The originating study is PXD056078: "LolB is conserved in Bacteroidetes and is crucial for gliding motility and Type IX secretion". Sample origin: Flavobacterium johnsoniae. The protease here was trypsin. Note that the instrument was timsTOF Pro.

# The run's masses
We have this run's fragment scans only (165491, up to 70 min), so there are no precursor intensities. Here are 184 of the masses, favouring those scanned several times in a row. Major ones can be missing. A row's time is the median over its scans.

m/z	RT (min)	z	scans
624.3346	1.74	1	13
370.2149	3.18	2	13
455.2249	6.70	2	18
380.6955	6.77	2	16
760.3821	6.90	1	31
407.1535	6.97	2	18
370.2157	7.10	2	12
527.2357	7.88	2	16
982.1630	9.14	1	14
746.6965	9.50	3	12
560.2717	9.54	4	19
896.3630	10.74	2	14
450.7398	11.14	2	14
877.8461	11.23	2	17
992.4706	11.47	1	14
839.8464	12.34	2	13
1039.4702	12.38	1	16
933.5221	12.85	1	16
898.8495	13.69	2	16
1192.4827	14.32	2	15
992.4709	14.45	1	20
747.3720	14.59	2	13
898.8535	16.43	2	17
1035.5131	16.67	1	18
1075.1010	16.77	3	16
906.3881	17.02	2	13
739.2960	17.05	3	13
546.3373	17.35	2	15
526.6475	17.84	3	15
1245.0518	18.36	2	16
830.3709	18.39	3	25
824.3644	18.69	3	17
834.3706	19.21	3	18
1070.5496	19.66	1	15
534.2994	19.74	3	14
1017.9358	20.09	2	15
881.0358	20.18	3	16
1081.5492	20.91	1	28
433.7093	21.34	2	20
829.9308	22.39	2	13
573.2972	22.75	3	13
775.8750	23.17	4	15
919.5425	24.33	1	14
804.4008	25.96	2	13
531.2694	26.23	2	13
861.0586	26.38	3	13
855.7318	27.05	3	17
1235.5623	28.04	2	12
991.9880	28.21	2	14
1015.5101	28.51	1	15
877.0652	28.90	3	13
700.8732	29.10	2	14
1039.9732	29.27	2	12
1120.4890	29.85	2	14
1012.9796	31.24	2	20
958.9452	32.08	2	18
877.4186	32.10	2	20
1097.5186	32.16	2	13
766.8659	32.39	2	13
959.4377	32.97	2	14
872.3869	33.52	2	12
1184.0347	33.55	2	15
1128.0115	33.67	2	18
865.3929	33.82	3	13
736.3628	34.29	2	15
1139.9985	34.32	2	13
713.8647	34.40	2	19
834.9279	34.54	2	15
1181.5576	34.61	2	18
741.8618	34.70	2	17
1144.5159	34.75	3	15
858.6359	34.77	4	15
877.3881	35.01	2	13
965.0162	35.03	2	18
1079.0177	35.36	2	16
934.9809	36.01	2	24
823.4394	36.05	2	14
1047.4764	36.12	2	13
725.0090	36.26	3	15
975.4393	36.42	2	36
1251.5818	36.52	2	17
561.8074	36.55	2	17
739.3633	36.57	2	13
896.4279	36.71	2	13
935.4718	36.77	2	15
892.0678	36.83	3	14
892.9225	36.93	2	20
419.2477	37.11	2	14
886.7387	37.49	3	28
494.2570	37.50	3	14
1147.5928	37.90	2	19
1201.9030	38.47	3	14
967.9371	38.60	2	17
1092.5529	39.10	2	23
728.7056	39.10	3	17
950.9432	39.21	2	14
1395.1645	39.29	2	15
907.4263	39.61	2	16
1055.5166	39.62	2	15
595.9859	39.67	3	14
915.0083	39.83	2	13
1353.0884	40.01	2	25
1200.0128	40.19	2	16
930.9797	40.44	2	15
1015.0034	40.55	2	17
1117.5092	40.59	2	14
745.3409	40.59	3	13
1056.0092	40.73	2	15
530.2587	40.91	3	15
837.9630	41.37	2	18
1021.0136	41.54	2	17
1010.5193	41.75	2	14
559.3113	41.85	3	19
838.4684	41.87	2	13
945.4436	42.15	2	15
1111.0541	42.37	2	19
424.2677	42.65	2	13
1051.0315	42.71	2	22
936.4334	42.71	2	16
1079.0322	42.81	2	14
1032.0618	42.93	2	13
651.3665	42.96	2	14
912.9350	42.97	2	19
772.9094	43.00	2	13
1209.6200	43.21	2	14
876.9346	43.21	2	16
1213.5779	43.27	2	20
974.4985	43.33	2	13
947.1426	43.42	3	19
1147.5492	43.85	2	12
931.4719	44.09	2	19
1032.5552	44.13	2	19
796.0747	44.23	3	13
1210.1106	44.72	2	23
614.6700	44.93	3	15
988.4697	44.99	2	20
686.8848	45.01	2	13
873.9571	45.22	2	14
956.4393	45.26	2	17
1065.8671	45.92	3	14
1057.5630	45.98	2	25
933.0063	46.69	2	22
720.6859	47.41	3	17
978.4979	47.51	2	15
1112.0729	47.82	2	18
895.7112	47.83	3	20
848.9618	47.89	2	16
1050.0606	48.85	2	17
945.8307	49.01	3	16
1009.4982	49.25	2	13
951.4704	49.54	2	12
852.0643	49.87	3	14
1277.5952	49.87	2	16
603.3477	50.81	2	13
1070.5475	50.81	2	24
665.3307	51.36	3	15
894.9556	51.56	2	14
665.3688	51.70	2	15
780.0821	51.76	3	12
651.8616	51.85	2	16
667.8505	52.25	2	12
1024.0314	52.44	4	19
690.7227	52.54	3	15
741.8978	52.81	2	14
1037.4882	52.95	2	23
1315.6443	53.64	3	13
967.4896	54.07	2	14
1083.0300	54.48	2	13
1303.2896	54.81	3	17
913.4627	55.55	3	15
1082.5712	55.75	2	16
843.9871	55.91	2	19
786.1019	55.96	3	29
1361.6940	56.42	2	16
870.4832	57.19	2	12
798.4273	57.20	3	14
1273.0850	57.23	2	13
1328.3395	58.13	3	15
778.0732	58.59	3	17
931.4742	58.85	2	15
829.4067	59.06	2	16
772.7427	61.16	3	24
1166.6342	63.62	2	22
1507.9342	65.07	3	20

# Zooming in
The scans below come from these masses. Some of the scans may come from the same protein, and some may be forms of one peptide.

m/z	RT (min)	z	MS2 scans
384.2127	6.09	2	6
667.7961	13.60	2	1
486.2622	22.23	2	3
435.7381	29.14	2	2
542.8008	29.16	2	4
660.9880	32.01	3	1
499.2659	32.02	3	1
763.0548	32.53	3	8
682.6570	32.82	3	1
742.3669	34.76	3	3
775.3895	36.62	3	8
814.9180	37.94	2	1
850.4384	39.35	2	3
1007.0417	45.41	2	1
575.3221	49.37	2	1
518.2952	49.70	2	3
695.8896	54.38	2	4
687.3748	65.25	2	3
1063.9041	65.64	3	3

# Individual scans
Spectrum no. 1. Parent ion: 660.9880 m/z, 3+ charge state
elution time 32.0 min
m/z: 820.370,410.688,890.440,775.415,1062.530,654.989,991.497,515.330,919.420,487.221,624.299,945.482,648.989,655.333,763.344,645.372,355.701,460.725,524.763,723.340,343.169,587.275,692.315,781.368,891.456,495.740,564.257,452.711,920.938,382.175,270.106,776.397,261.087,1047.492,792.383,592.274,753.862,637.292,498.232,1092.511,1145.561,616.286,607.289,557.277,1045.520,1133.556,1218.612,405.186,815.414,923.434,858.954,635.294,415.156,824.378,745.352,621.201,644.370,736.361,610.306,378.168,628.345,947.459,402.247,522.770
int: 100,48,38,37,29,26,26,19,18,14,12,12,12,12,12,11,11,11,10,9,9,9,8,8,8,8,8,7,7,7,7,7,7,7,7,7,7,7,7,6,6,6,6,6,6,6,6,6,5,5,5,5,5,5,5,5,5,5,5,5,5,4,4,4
Putative peptide: HQPSGGAQGVATDMEINLR (prob. 0.99)
Assigned peaks: b8(2+) 382.175; y3 402.247; b9(2+) 410.688; b11-NH3(2+) 487.221; b11(2+) 495.740; internal PSGGAQ 498.232; y4 515.330; y9-H2O(2+) 522.770; b6 564.257; b7 635.294; y5 644.370; precursor-H2O(3+) 654.989; b8-H2O 745.352; b8 763.344; y6 775.415; b16-H2O(2+) 781.368; b9 820.370; y7 890.440; b10 919.420; y8 991.497; y9 1062.530; y11 1218.612

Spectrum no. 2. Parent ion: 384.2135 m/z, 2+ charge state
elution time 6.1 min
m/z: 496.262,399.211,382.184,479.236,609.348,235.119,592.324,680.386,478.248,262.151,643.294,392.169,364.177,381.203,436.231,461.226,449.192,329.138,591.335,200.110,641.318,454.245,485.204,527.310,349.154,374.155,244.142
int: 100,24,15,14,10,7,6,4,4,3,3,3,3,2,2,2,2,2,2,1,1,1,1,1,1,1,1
Putative peptide: SALPHSR (prob. 0.99)
Assigned peaks: internal PH 235.119; y2-H2O 244.142; y2 262.151; y3-H2O 381.203; y3-NH3 382.184; y3 399.211; y4-H2O 478.248; y4-NH3 479.236; y4 496.262; y5-H2O 591.335; y5-NH3 592.324; y5 609.348; y6 680.386

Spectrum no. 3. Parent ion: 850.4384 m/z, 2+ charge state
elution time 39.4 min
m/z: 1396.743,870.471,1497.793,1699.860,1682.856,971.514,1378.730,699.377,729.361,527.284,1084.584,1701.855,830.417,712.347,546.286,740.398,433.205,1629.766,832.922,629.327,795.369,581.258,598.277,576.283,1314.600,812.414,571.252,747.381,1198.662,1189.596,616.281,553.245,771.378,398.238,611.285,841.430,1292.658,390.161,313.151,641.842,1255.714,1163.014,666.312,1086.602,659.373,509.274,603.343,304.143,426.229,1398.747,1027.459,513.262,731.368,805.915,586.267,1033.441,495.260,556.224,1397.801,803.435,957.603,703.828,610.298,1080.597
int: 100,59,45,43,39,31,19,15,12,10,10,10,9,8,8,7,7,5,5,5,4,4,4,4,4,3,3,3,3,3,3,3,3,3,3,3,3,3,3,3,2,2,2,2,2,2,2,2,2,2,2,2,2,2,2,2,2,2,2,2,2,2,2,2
Putative peptide: AMTPTNLTPNIIEER (prob. 0.99)
Assigned peaks: internal PTN 313.151; y3 433.205; internal PTNLT 527.284; y4 546.286; b6-H2O 598.277; b6 616.281; y11-NH3(2+) 641.842; y5 659.373; b7-NH3 712.347; b7 729.361; y13-H2O(2+) 740.398; y14-H2O(2+) 805.915; b8 830.417; precursor-H2O(2+) 841.430; y7 870.471; y8 971.514; y9 1084.584; y10 1198.662; y12 1396.743; y13 1497.793; precursor 1699.860

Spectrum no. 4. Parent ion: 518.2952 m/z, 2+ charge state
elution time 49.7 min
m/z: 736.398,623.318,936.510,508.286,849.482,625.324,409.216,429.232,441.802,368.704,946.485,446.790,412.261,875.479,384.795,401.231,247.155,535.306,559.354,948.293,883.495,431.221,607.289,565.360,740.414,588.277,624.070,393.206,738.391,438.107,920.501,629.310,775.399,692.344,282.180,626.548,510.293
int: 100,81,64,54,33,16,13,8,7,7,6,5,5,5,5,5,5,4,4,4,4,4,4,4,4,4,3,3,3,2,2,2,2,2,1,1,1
Putative peptide: VSILDVFSR (prob. 0.99)
Assigned peaks: b3-H2O 282.180; y6(2+) 368.704; y3 409.216; internal SILD 429.232; y4 508.286; b5-H2O 510.293; y5 623.318; y6 736.398; y7 849.482; y8 936.510

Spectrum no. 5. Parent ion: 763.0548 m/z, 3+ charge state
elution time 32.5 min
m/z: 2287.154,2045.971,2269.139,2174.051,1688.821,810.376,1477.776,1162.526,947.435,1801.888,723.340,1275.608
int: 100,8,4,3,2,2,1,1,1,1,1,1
Putative peptide: LKDELYHIISQHSGQSFER (prob. 0.99)
Assigned peaks: y6 723.340; y7 810.376; y8 947.435; y10 1162.526; y11 1275.608; b12 1477.776; y14 1688.821; y15 1801.888; y17 2045.971; y18 2174.051; precursor 2287.154

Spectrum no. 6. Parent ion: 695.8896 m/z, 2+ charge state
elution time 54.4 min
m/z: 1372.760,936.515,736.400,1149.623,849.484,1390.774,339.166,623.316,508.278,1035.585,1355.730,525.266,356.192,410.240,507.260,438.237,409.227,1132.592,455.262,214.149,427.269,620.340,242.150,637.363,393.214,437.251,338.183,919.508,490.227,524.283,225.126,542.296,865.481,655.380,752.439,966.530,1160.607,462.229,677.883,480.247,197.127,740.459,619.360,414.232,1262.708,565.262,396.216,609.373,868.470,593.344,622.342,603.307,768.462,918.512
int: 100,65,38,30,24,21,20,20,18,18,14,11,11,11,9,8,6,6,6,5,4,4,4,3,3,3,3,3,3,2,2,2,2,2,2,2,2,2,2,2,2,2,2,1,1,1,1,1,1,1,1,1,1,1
Against scan 4, the neutral mass is about 355.19 Da heavier. The peaks in common include that scan's y5, y6, y7 and y8.
Putative peptide: QLNVSILDVFSR (prob. 0.99)
Assigned peaks: b2-NH3 225.126; b2 242.150; b3-H2O 338.183; b3-NH3 339.166; b3 356.192; internal LNVS 414.232; a4 427.269; b4-H2O 437.251; b4-NH3 438.237; b4 455.262; b5-H2O 524.283; b5-NH3 525.266; b5 542.296; y5 623.316; b6-H2O 637.363; b6 655.380; y6 736.400; b7 768.462; y7 849.484; b8-H2O 865.481; y8-H2O 918.512; y8 936.515; y9 1035.585; y10-NH3 1132.592; y10 1149.623; y11 1262.708; precursor 1390.774

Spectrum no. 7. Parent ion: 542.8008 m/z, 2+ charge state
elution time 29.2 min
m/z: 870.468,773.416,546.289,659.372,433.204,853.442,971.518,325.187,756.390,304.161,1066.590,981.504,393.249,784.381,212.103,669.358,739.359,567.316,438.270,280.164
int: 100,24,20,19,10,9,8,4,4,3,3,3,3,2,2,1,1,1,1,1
Compared with scan 3, the neutral mass is about 615.28 Da lighter. The peaks in common include that scan's y3, y4, y5, y7 and y8.
Putative peptide: LTPNIIEER (prob. 0.99)
Assigned peaks: internal PN 212.103; y2 304.161; internal PNI 325.187; y3 433.204; internal PNII 438.270; y4 546.289; internal PNIIE 567.316; y5 659.372; y6-NH3 756.390; y6 773.416; y7-NH3 853.442; y7 870.468; y8 971.518

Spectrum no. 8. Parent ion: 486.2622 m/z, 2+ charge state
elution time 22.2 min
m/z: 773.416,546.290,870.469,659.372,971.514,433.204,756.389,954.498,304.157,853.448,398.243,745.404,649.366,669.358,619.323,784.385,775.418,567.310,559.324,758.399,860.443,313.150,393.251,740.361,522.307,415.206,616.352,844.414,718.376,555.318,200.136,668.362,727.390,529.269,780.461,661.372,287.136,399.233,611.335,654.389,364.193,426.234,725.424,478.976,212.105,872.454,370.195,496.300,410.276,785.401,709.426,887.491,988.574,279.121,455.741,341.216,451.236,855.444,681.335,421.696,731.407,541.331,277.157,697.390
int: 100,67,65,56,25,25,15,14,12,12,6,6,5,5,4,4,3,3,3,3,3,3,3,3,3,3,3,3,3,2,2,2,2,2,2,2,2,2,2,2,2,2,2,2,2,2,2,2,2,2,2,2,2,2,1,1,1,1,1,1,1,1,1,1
Against scan 7, this peptide measures about 113.08 Da lighter. Shared peaks include that scan's y3, y4, y5, y6 and y7.
Putative peptide: TPNIIEER (prob. 0.99)
Assigned peaks: internal PN 212.105; y2-NH3 287.136; b3 313.150; internal NII 341.216; a4 398.243; b4 426.234; y3 433.204; y4 546.290; internal PNIIE 567.310; y5 659.372; b6 668.362; y6-NH3 756.389; y6 773.416; y7-NH3 853.448; y7 870.469; precursor 971.514

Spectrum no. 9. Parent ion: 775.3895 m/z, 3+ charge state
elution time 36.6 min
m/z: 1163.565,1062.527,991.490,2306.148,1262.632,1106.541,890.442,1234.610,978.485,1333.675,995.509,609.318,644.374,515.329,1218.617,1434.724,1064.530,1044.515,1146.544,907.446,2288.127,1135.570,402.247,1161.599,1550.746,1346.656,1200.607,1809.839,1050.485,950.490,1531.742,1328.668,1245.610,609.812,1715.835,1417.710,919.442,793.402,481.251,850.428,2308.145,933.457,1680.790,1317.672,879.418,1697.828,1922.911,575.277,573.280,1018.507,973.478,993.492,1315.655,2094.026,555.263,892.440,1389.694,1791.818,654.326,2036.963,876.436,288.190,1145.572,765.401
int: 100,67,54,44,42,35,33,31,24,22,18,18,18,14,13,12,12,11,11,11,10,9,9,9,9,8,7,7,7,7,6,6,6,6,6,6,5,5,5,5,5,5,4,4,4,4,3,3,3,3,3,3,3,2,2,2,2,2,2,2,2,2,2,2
Relative to scan 1, the neutral mass is about 343.20 Da heavier. Shared peaks include that scan's y3, y4, y5, y7, y8, y9 and y11. Moved by the same mass: that scan's b6 to 907.446 (b9 here), b7 to 978.485 (b10 here), b8 to 1106.541 (b11 here), b9 to 1163.565 (b12 here), b10 to 1262.632 (b13 here).
Putative peptide: VMIHQPSGGAQGVATDMEINLR (prob. 0.99)
Assigned peaks: y3 402.247; y4 515.329; b12-H2O(2+) 573.280; b5 609.318; y11(2+) 609.812; y5 644.374; b7 793.402; b8 850.428; y7 890.442; b9 907.446; a10 950.490; y8-H2O 973.478; b10 978.485; y8 991.490; y9-H2O 1044.515; y9 1062.527; b11 1106.541; a12 1135.570; b12-NH3 1146.544; y10 1161.599; b12 1163.565; y11-H2O 1200.607; y11 1218.617; b13-NH3 1245.610; b13 1262.632; b14-H2O 1315.655; y12-H2O 1328.668; b14 1333.675; y13 1417.710; b15 1434.724; y15 1531.742; b17 1680.790; y17-H2O 1697.828; y17 1715.835; b18-H2O 1791.818; b18 1809.839; b19 1922.911; b20 2036.963; y20 2094.026

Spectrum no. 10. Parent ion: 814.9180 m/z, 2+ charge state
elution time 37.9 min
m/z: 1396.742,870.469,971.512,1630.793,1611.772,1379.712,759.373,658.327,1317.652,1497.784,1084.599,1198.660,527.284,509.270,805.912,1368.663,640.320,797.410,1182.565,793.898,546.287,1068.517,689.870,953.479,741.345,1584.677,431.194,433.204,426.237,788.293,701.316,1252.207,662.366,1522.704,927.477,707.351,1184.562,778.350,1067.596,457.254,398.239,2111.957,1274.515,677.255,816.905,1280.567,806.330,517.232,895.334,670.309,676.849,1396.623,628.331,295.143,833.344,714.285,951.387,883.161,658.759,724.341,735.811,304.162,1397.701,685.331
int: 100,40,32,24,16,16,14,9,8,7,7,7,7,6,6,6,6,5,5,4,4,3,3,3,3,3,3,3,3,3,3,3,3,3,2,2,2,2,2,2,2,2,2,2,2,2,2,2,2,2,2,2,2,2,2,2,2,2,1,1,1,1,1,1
Compared with scan 3, this peptide measures about 71.04 Da lighter. Recurring here: scan 3's y3, y4, y7, y8, y9, y10, y12 and y13. Shifted by that mass: scan 3's b7 to 658.327 (b6 here), b8 to 759.373 (b7 here).
Putative peptide: MTPTNLTPNIIEER (prob. 0.99)
Assigned peaks: y2 304.162; internal PTNL 426.237; b4 431.194; y3 433.204; internal PTNLT 527.284; y4 546.287; b6-H2O 640.320; b6 658.327; y12-H2O(2+) 689.870; b7 759.373; precursor-H2O(2+) 805.912; y7 870.469; y8 971.512; y9 1084.599; y10 1198.660; y12-NH3 1379.712; y12 1396.742; y13 1497.784

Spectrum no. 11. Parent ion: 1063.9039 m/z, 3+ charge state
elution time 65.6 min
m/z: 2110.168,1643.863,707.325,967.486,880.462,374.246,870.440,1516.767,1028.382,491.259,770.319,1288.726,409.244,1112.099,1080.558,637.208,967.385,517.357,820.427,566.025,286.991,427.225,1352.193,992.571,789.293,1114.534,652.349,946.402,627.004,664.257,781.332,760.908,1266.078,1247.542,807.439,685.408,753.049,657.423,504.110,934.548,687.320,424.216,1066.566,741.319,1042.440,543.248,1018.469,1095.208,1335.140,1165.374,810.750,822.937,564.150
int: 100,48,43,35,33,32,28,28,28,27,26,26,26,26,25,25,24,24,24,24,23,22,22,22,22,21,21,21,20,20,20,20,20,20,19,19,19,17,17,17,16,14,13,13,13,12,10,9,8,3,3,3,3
Putative peptide: IIFLGTGIDDQIANVVQAQLLFLESADASK (prob. 0.60) or something unlisted (prob. 0.40)
Assigned peaks: b3 374.246; y12-H2O(2+) 652.349; y7 707.325; y14(2+) 760.908; y9 967.486; y10 1080.558; y26(2+) 1352.193; b20 2110.168

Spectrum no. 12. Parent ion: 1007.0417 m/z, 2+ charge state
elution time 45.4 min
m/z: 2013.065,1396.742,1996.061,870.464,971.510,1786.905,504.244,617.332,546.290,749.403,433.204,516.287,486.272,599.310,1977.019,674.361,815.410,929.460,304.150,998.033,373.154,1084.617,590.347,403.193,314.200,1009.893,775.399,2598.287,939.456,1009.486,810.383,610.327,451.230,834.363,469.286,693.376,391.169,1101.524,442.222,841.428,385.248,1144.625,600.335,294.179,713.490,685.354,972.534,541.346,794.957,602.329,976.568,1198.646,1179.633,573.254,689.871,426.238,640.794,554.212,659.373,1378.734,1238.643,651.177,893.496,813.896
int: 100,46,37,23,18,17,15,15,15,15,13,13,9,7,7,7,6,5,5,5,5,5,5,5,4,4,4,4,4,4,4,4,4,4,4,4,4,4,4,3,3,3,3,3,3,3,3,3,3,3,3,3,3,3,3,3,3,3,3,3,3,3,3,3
Compared with scan 3, this peptide measures about 313.21 Da heavier. The peaks in common include scan 3's y3, y4, y5, y7, y8, y10 and y12.
Putative peptide: IISAMTPTNLTPNIIEER (prob. 0.99)
Assigned peaks: b4 385.248; internal PTNL 426.238; y3 433.204; b5 516.287; y4 546.290; b6 617.332; y5 659.373; y12-H2O(2+) 689.871; y13(2+) 749.403; y15-H2O(2+) 841.428; y7 870.464; y8 971.510; precursor-H2O(2+) 998.033; y9 1084.617; y10 1198.646; y12-H2O 1378.734; y12 1396.742; y16 1786.905; precursor 2013.065

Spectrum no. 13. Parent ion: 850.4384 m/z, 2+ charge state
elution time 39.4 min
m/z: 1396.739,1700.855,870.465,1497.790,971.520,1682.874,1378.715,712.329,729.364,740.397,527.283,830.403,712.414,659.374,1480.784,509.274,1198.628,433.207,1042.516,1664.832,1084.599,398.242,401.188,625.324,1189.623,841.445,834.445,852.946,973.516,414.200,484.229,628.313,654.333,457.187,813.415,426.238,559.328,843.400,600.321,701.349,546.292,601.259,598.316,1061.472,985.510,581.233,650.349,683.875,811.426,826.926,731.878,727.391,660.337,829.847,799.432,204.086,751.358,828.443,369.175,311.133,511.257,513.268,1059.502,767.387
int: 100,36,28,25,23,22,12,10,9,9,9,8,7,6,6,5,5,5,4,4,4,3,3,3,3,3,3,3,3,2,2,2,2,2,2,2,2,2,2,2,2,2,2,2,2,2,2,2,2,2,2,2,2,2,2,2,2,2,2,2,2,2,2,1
Same precursor as scan 3 and at about the same time. The peaks in common include scan 3's b8, y3, y4, y5, y7, y8, y9 and y13.
Putative peptide: AMTPTNLTPNIIEER (prob. 0.99)
Assigned peaks: b4 401.188; internal TPTN 414.200; internal PTNL 426.238; y3 433.207; b5-H2O 484.229; internal PTNLT 527.283; y4 546.292; y11(2+) 650.349; y5 659.374; b7-NH3 712.329; b7 729.364; y13-H2O(2+) 740.397; b8 830.403; precursor-H2O(2+) 841.445; y7 870.465; y8 971.520; y9 1084.599; y10 1198.628; b13-H2O 1378.715; b13 1396.739; y13-NH3 1480.784; y13 1497.790

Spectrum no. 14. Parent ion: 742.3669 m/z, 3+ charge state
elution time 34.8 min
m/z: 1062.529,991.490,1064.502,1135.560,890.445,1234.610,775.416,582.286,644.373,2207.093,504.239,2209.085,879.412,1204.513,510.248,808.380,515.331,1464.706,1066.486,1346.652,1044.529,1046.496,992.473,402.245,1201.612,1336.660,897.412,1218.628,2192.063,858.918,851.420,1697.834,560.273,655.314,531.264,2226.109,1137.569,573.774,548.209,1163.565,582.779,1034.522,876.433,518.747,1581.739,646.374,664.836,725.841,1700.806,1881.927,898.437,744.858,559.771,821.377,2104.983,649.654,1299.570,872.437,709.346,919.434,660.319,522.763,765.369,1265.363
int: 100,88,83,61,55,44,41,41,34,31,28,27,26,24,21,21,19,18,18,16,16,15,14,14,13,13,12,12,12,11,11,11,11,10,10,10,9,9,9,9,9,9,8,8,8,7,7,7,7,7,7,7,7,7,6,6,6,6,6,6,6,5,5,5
Relative to scan 9, the neutral mass is about 99.07 Da lighter. Shared peaks include scan 9's y3, y4, y5, y7, y8, y9 and y11. Moved by the same mass: that scan's b5 to 510.248 (b4 here), b9 to 808.380 (b8 here), b10 to 879.412 (b9 here), b12 to 1064.502 (b11 here), b13 to 1163.565 (b12 here).
Putative peptide: MIHQPSGGAQGVATDMEINLR (prob. 0.99)
Assigned peaks: y3 402.245; b10(2+) 504.239; b4 510.248; y4 515.331; y9-H2O(2+) 522.763; b12-NH3(2+) 573.774; b12(2+) 582.286; y5 644.373; y12-H2O(2+) 664.836; y13(2+) 709.346; b15(2+) 725.841; y6 775.416; b8 808.380; a9 851.420; y7-H2O 872.437; b9 879.412; y7 890.445; y8 991.490; y9-H2O 1044.529; b11-H2O 1046.496; y9 1062.529; b11 1064.502; b12 1163.565; y11-NH3 1201.612; y11 1218.628; b13 1234.610; y12 1346.652; b16 1581.739; y17-H2O 1697.834

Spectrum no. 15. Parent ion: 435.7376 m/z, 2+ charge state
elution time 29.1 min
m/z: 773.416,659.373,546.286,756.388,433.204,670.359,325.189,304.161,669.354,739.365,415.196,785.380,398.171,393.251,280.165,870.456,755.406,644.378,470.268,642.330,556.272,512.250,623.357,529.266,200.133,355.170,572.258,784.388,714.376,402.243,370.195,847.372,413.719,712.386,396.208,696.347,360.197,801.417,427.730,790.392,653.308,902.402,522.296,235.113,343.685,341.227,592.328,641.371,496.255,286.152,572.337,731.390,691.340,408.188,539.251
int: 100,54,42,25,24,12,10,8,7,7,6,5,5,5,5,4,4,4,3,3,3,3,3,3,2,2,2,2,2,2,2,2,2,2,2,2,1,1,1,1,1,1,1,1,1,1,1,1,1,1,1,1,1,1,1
Compared with scan 8, this peptide measures about 101.05 Da lighter. The peaks in common include that scan's y3, y4, y5 and y6. Moved by the same mass: scan 8's b4 to 325.189 (b3 here).
Putative peptide: PNIIEER (prob. 0.99)
Assigned peaks: y2-H2O 286.152; y2 304.161; b3 325.189; y3-H2O 415.196; y3 433.204; y4-NH3 529.266; y4 546.286; y5 659.373; y6-H2O 755.406; y6-NH3 756.388; y6 773.416

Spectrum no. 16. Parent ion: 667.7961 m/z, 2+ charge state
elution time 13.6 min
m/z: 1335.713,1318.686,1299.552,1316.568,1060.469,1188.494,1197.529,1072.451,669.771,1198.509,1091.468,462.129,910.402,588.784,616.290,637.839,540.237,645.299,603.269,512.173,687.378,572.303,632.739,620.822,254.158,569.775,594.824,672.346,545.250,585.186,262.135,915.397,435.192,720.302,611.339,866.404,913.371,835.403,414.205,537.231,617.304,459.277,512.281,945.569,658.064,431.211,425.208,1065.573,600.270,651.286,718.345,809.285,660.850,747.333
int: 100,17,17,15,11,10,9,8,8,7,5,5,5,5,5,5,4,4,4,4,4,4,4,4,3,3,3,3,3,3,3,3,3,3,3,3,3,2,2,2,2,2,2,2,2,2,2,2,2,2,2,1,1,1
Putative peptide: HHGVNAMYYDK (prob. 0.99)
Assigned peaks: y2 262.135; y3 425.208; b4 431.211; b9(2+) 537.231; b5 545.250; b6 616.290; b7 747.333; b8 910.402; y9 1060.469; b10 1188.494; y10 1197.529

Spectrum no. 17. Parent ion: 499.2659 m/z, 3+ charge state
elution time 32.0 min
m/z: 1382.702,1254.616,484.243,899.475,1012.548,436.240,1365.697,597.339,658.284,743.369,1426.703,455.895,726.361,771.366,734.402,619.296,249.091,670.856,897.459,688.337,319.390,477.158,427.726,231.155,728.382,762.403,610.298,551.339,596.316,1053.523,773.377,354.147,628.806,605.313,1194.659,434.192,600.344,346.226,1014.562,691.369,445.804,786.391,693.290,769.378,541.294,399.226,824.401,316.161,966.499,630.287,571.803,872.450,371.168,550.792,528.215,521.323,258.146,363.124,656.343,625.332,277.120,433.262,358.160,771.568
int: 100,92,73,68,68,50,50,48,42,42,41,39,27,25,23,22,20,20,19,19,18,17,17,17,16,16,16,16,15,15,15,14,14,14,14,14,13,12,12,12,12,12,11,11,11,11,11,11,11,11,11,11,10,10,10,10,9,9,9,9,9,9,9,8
Compared with scan 5, this peptide measures about 791.37 Da lighter. Shifted by that mass: scan 5's y10 to 371.168 (y3 here), y11 to 484.243 (y4 here), y14 to 897.459 (y7 here), y17 to 1254.616 (y10 here), y18 to 1382.702 (y11 here).
Putative peptide: LKDELYHIISQH (prob. 0.99)
Assigned peaks: y3-NH3 354.147; internal DEL 358.160; y3 371.168; y4 484.243; y5 597.339; y10-NH3(2+) 619.296; b11(2+) 670.856; y6 734.402; b6 762.403; y7 897.459; b7 899.475; b8 1012.548; b10-H2O 1194.659; y10 1254.616; y11-NH3 1365.697; y11 1382.702

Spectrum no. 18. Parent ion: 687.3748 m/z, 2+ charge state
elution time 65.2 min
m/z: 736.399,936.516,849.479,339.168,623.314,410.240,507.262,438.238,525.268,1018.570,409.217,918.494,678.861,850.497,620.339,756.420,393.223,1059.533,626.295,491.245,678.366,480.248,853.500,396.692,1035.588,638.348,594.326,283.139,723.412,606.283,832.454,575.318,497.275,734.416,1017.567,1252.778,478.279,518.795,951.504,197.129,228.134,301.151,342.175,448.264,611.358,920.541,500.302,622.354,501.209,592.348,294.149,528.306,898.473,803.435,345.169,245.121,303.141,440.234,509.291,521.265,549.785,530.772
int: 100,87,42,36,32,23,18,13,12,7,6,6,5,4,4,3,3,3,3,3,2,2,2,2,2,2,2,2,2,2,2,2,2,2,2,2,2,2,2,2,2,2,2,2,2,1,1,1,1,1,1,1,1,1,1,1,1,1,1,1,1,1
Compared with scan 6, this peptide measures about 17.03 Da lighter. The peaks in common include that scan's y5, y6, y7, y8 and y9. Moved by the same mass: that scan's b3 to 339.168, b4 to 438.238, b5 to 525.268, b6 to 638.348.
Putative peptide: (-17.03)-QLNVSILDVFSR (prob. 0.99)
Assigned peaks: a2 197.129; internal LN 228.134; y2-NH3 245.121; internal NVS-H2O 283.139; internal NVS 301.151; b3 339.168; y3 409.217; a4 410.240; b4 438.238; a5 497.275; b5-H2O 507.262; y9-H2O(2+) 509.291; b5 525.268; y10(2+) 575.318; y5-NH3 606.283; b6-H2O 620.339; y5 623.314; b6 638.348; precursor-H2O(2+) 678.366; precursor-NH3(2+) 678.861; b7-NH3 734.416; y6 736.399; y7-NH3 832.454; y7 849.479; y8-H2O 918.494; y8 936.516; y9-H2O 1017.567; y9-NH3 1018.570; y9 1035.588

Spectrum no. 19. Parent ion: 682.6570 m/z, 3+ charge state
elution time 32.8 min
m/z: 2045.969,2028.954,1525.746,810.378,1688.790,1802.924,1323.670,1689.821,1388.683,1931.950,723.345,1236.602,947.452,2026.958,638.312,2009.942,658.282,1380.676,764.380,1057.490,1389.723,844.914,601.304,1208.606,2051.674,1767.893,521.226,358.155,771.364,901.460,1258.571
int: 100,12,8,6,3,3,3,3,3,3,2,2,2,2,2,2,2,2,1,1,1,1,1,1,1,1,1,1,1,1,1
Relative to scan 5, this peptide measures about 241.19 Da lighter. Recurring here: that scan's y6, y7 and y14. Moved by the same mass: scan 5's b12 to 1236.602 (b10 here).
Putative peptide: DELYHIISQHSGQSFER (prob. 0.99)
Assigned peaks: b3 358.155; b4 521.226; y15(3+) 601.304; y11(2+) 638.312; b5 658.282; y6 723.345; b6 771.364; y7 810.378; y14(2+) 844.914; y15(2+) 901.460; y9-H2O 1057.490; a10 1208.606; b10 1236.602; y11-NH3 1258.571; b12 1380.676; y12 1388.683; y13 1525.746; y14 1688.790; precursor 2045.969

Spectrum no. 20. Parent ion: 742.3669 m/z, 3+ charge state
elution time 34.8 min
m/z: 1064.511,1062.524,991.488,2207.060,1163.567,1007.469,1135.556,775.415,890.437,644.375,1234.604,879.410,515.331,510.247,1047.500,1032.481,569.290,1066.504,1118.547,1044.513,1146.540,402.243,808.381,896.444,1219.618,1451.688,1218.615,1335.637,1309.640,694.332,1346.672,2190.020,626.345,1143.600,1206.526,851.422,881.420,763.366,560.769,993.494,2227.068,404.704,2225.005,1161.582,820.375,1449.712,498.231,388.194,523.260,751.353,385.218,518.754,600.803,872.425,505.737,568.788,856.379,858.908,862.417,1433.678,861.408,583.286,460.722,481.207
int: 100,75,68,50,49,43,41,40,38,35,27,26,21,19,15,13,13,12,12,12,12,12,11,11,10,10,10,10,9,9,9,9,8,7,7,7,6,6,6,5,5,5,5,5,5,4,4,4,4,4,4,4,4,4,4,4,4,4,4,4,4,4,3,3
Same precursor as scan 14 and at about the same time. Recurring here: scan 14's y4, y5, y6, y7, y8, y9, y11 and y12.
Putative peptide: MIHQPSGGAQGVATDMEINLR (prob. 0.99)
Assigned peaks: y3-NH3 385.218; y3 402.243; internal PSGGAQ 498.231; b4 510.247; y4 515.331; y9-NH3(2+) 523.260; y11-H2O(2+) 600.803; y5 644.375; b6 694.332; b7 751.353; y6 775.415; b8 808.381; a9 851.422; b9-H2O 861.408; b9-H2O+i 862.417; y7-H2O 872.425; b9 879.410; y7 890.437; y8 991.488; b10 1007.469; y9-H2O 1044.513; y9 1062.524; b11 1064.511; y10-H2O 1143.600; b12-NH3 1146.540; y10 1161.582; b12 1163.567; y11 1218.615; y11+i 1219.618; b13 1234.604; b14 1335.637; y12 1346.672

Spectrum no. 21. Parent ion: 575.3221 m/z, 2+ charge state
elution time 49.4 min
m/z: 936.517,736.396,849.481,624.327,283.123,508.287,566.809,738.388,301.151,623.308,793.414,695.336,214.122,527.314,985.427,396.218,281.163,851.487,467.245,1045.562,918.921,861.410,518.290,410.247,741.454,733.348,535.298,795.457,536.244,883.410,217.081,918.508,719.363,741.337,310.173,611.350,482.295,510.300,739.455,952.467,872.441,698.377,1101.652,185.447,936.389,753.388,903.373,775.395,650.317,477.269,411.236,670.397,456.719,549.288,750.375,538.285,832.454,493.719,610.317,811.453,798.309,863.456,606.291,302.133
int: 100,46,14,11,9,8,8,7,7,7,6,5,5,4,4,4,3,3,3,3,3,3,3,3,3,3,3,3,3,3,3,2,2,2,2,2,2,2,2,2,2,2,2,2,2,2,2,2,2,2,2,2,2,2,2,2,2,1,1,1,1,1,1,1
Relative to scan 4, the neutral mass is about 114.05 Da heavier. Shared peaks include scan 4's y4, y5, y6, y7 and y8.
Putative peptide: NVSILDVFSR (prob. 0.99)
Assigned peaks: b2 214.122; b3 301.151; b4-H2O 396.218; y4 508.287; b5-NH3 510.300; y9(2+) 518.290; b5 527.314; precursor-NH3(2+) 566.809; y5-NH3 606.291; y5 623.308; b6-H2O 624.327; y6-NH3 719.363; y6 736.396; y7-NH3 832.454; y7 849.481; y8-H2O 918.508; y8 936.517

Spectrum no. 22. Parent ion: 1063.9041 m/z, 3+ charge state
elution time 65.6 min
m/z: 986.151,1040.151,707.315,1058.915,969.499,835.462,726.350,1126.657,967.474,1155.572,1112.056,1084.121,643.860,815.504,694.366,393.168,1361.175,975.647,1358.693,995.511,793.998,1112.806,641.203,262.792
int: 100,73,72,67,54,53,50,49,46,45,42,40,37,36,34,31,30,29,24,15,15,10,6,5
Putative peptide: IIFLGTGIDDQIANVVQAQLLFLESADASK (prob. 0.60) or something unlisted (prob. 0.40)
Assigned peaks: y7 707.315; b8 815.504; y9 967.474

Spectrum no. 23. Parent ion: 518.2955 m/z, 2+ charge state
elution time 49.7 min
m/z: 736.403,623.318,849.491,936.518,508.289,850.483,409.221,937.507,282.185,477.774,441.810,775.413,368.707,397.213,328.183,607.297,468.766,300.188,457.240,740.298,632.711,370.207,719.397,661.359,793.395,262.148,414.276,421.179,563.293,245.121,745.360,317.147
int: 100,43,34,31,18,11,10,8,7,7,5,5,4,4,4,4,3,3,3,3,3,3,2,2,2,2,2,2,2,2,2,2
The same precursor as scan 4 and at about the same time. Recurring here: scan 4's y3, y4, y5, y6, y6(2+), y7 and y8.
Putative peptide: VSILDVFSR (prob. 0.99)
Assigned peaks: y2-NH3 245.121; y2 262.148; b3-H2O 282.185; b3 300.188; y6(2+) 368.707; y3 409.221; y8(2+) 468.766; y4 508.289; y5 623.318; y6 736.403; y7 849.491; y8 936.518

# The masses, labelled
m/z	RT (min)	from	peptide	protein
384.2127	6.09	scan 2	SALPHSR	clpP
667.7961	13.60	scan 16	HHGVNAMYYDK	clpP
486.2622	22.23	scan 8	TPNIIEER	clpP
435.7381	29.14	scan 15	PNIIEER	clpP
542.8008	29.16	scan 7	LTPNIIEER	clpP
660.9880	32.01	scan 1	HQPSGGAQGVATDMEINLR	clpP
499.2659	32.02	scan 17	LKDELYHIISQH	clpP
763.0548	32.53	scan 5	LKDELYHIISQHSGQSFER	clpP
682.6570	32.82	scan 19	DELYHIISQHSGQSFER	clpP
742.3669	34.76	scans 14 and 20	MIHQPSGGAQGVATDMEINLR	clpP
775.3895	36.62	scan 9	VMIHQPSGGAQGVATDMEINLR	clpP
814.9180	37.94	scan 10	MTPTNLTPNIIEER	clpP
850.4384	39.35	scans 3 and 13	AMTPTNLTPNIIEER	clpP
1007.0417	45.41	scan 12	IISAMTPTNLTPNIIEER	clpP
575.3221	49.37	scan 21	NVSILDVFSR	clpP
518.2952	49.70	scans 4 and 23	VSILDVFSR	clpP
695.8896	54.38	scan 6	QLNVSILDVFSR	clpP
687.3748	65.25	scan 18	(-17.03)-QLNVSILDVFSR	clpP
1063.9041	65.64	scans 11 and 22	IIFLGTGIDDQIANVVQAQLLFLESADASK (uncertain)	clpP, if the peptide is right

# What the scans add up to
- Scans 1, 2, 3, 4, 5, 6, 7, 8, 9, 10, 12, 13, 14, 15, 16, 17, 18, 19, 20, 21 and 23: 17 peptides of ATP-dependent Clp protease proteolytic subunit (clpP, A0A1M6RHV8). These scans cover residues 14-54, 144-172 and 177-195 of its 224 residues. Scans 11 and 22 may belong here too.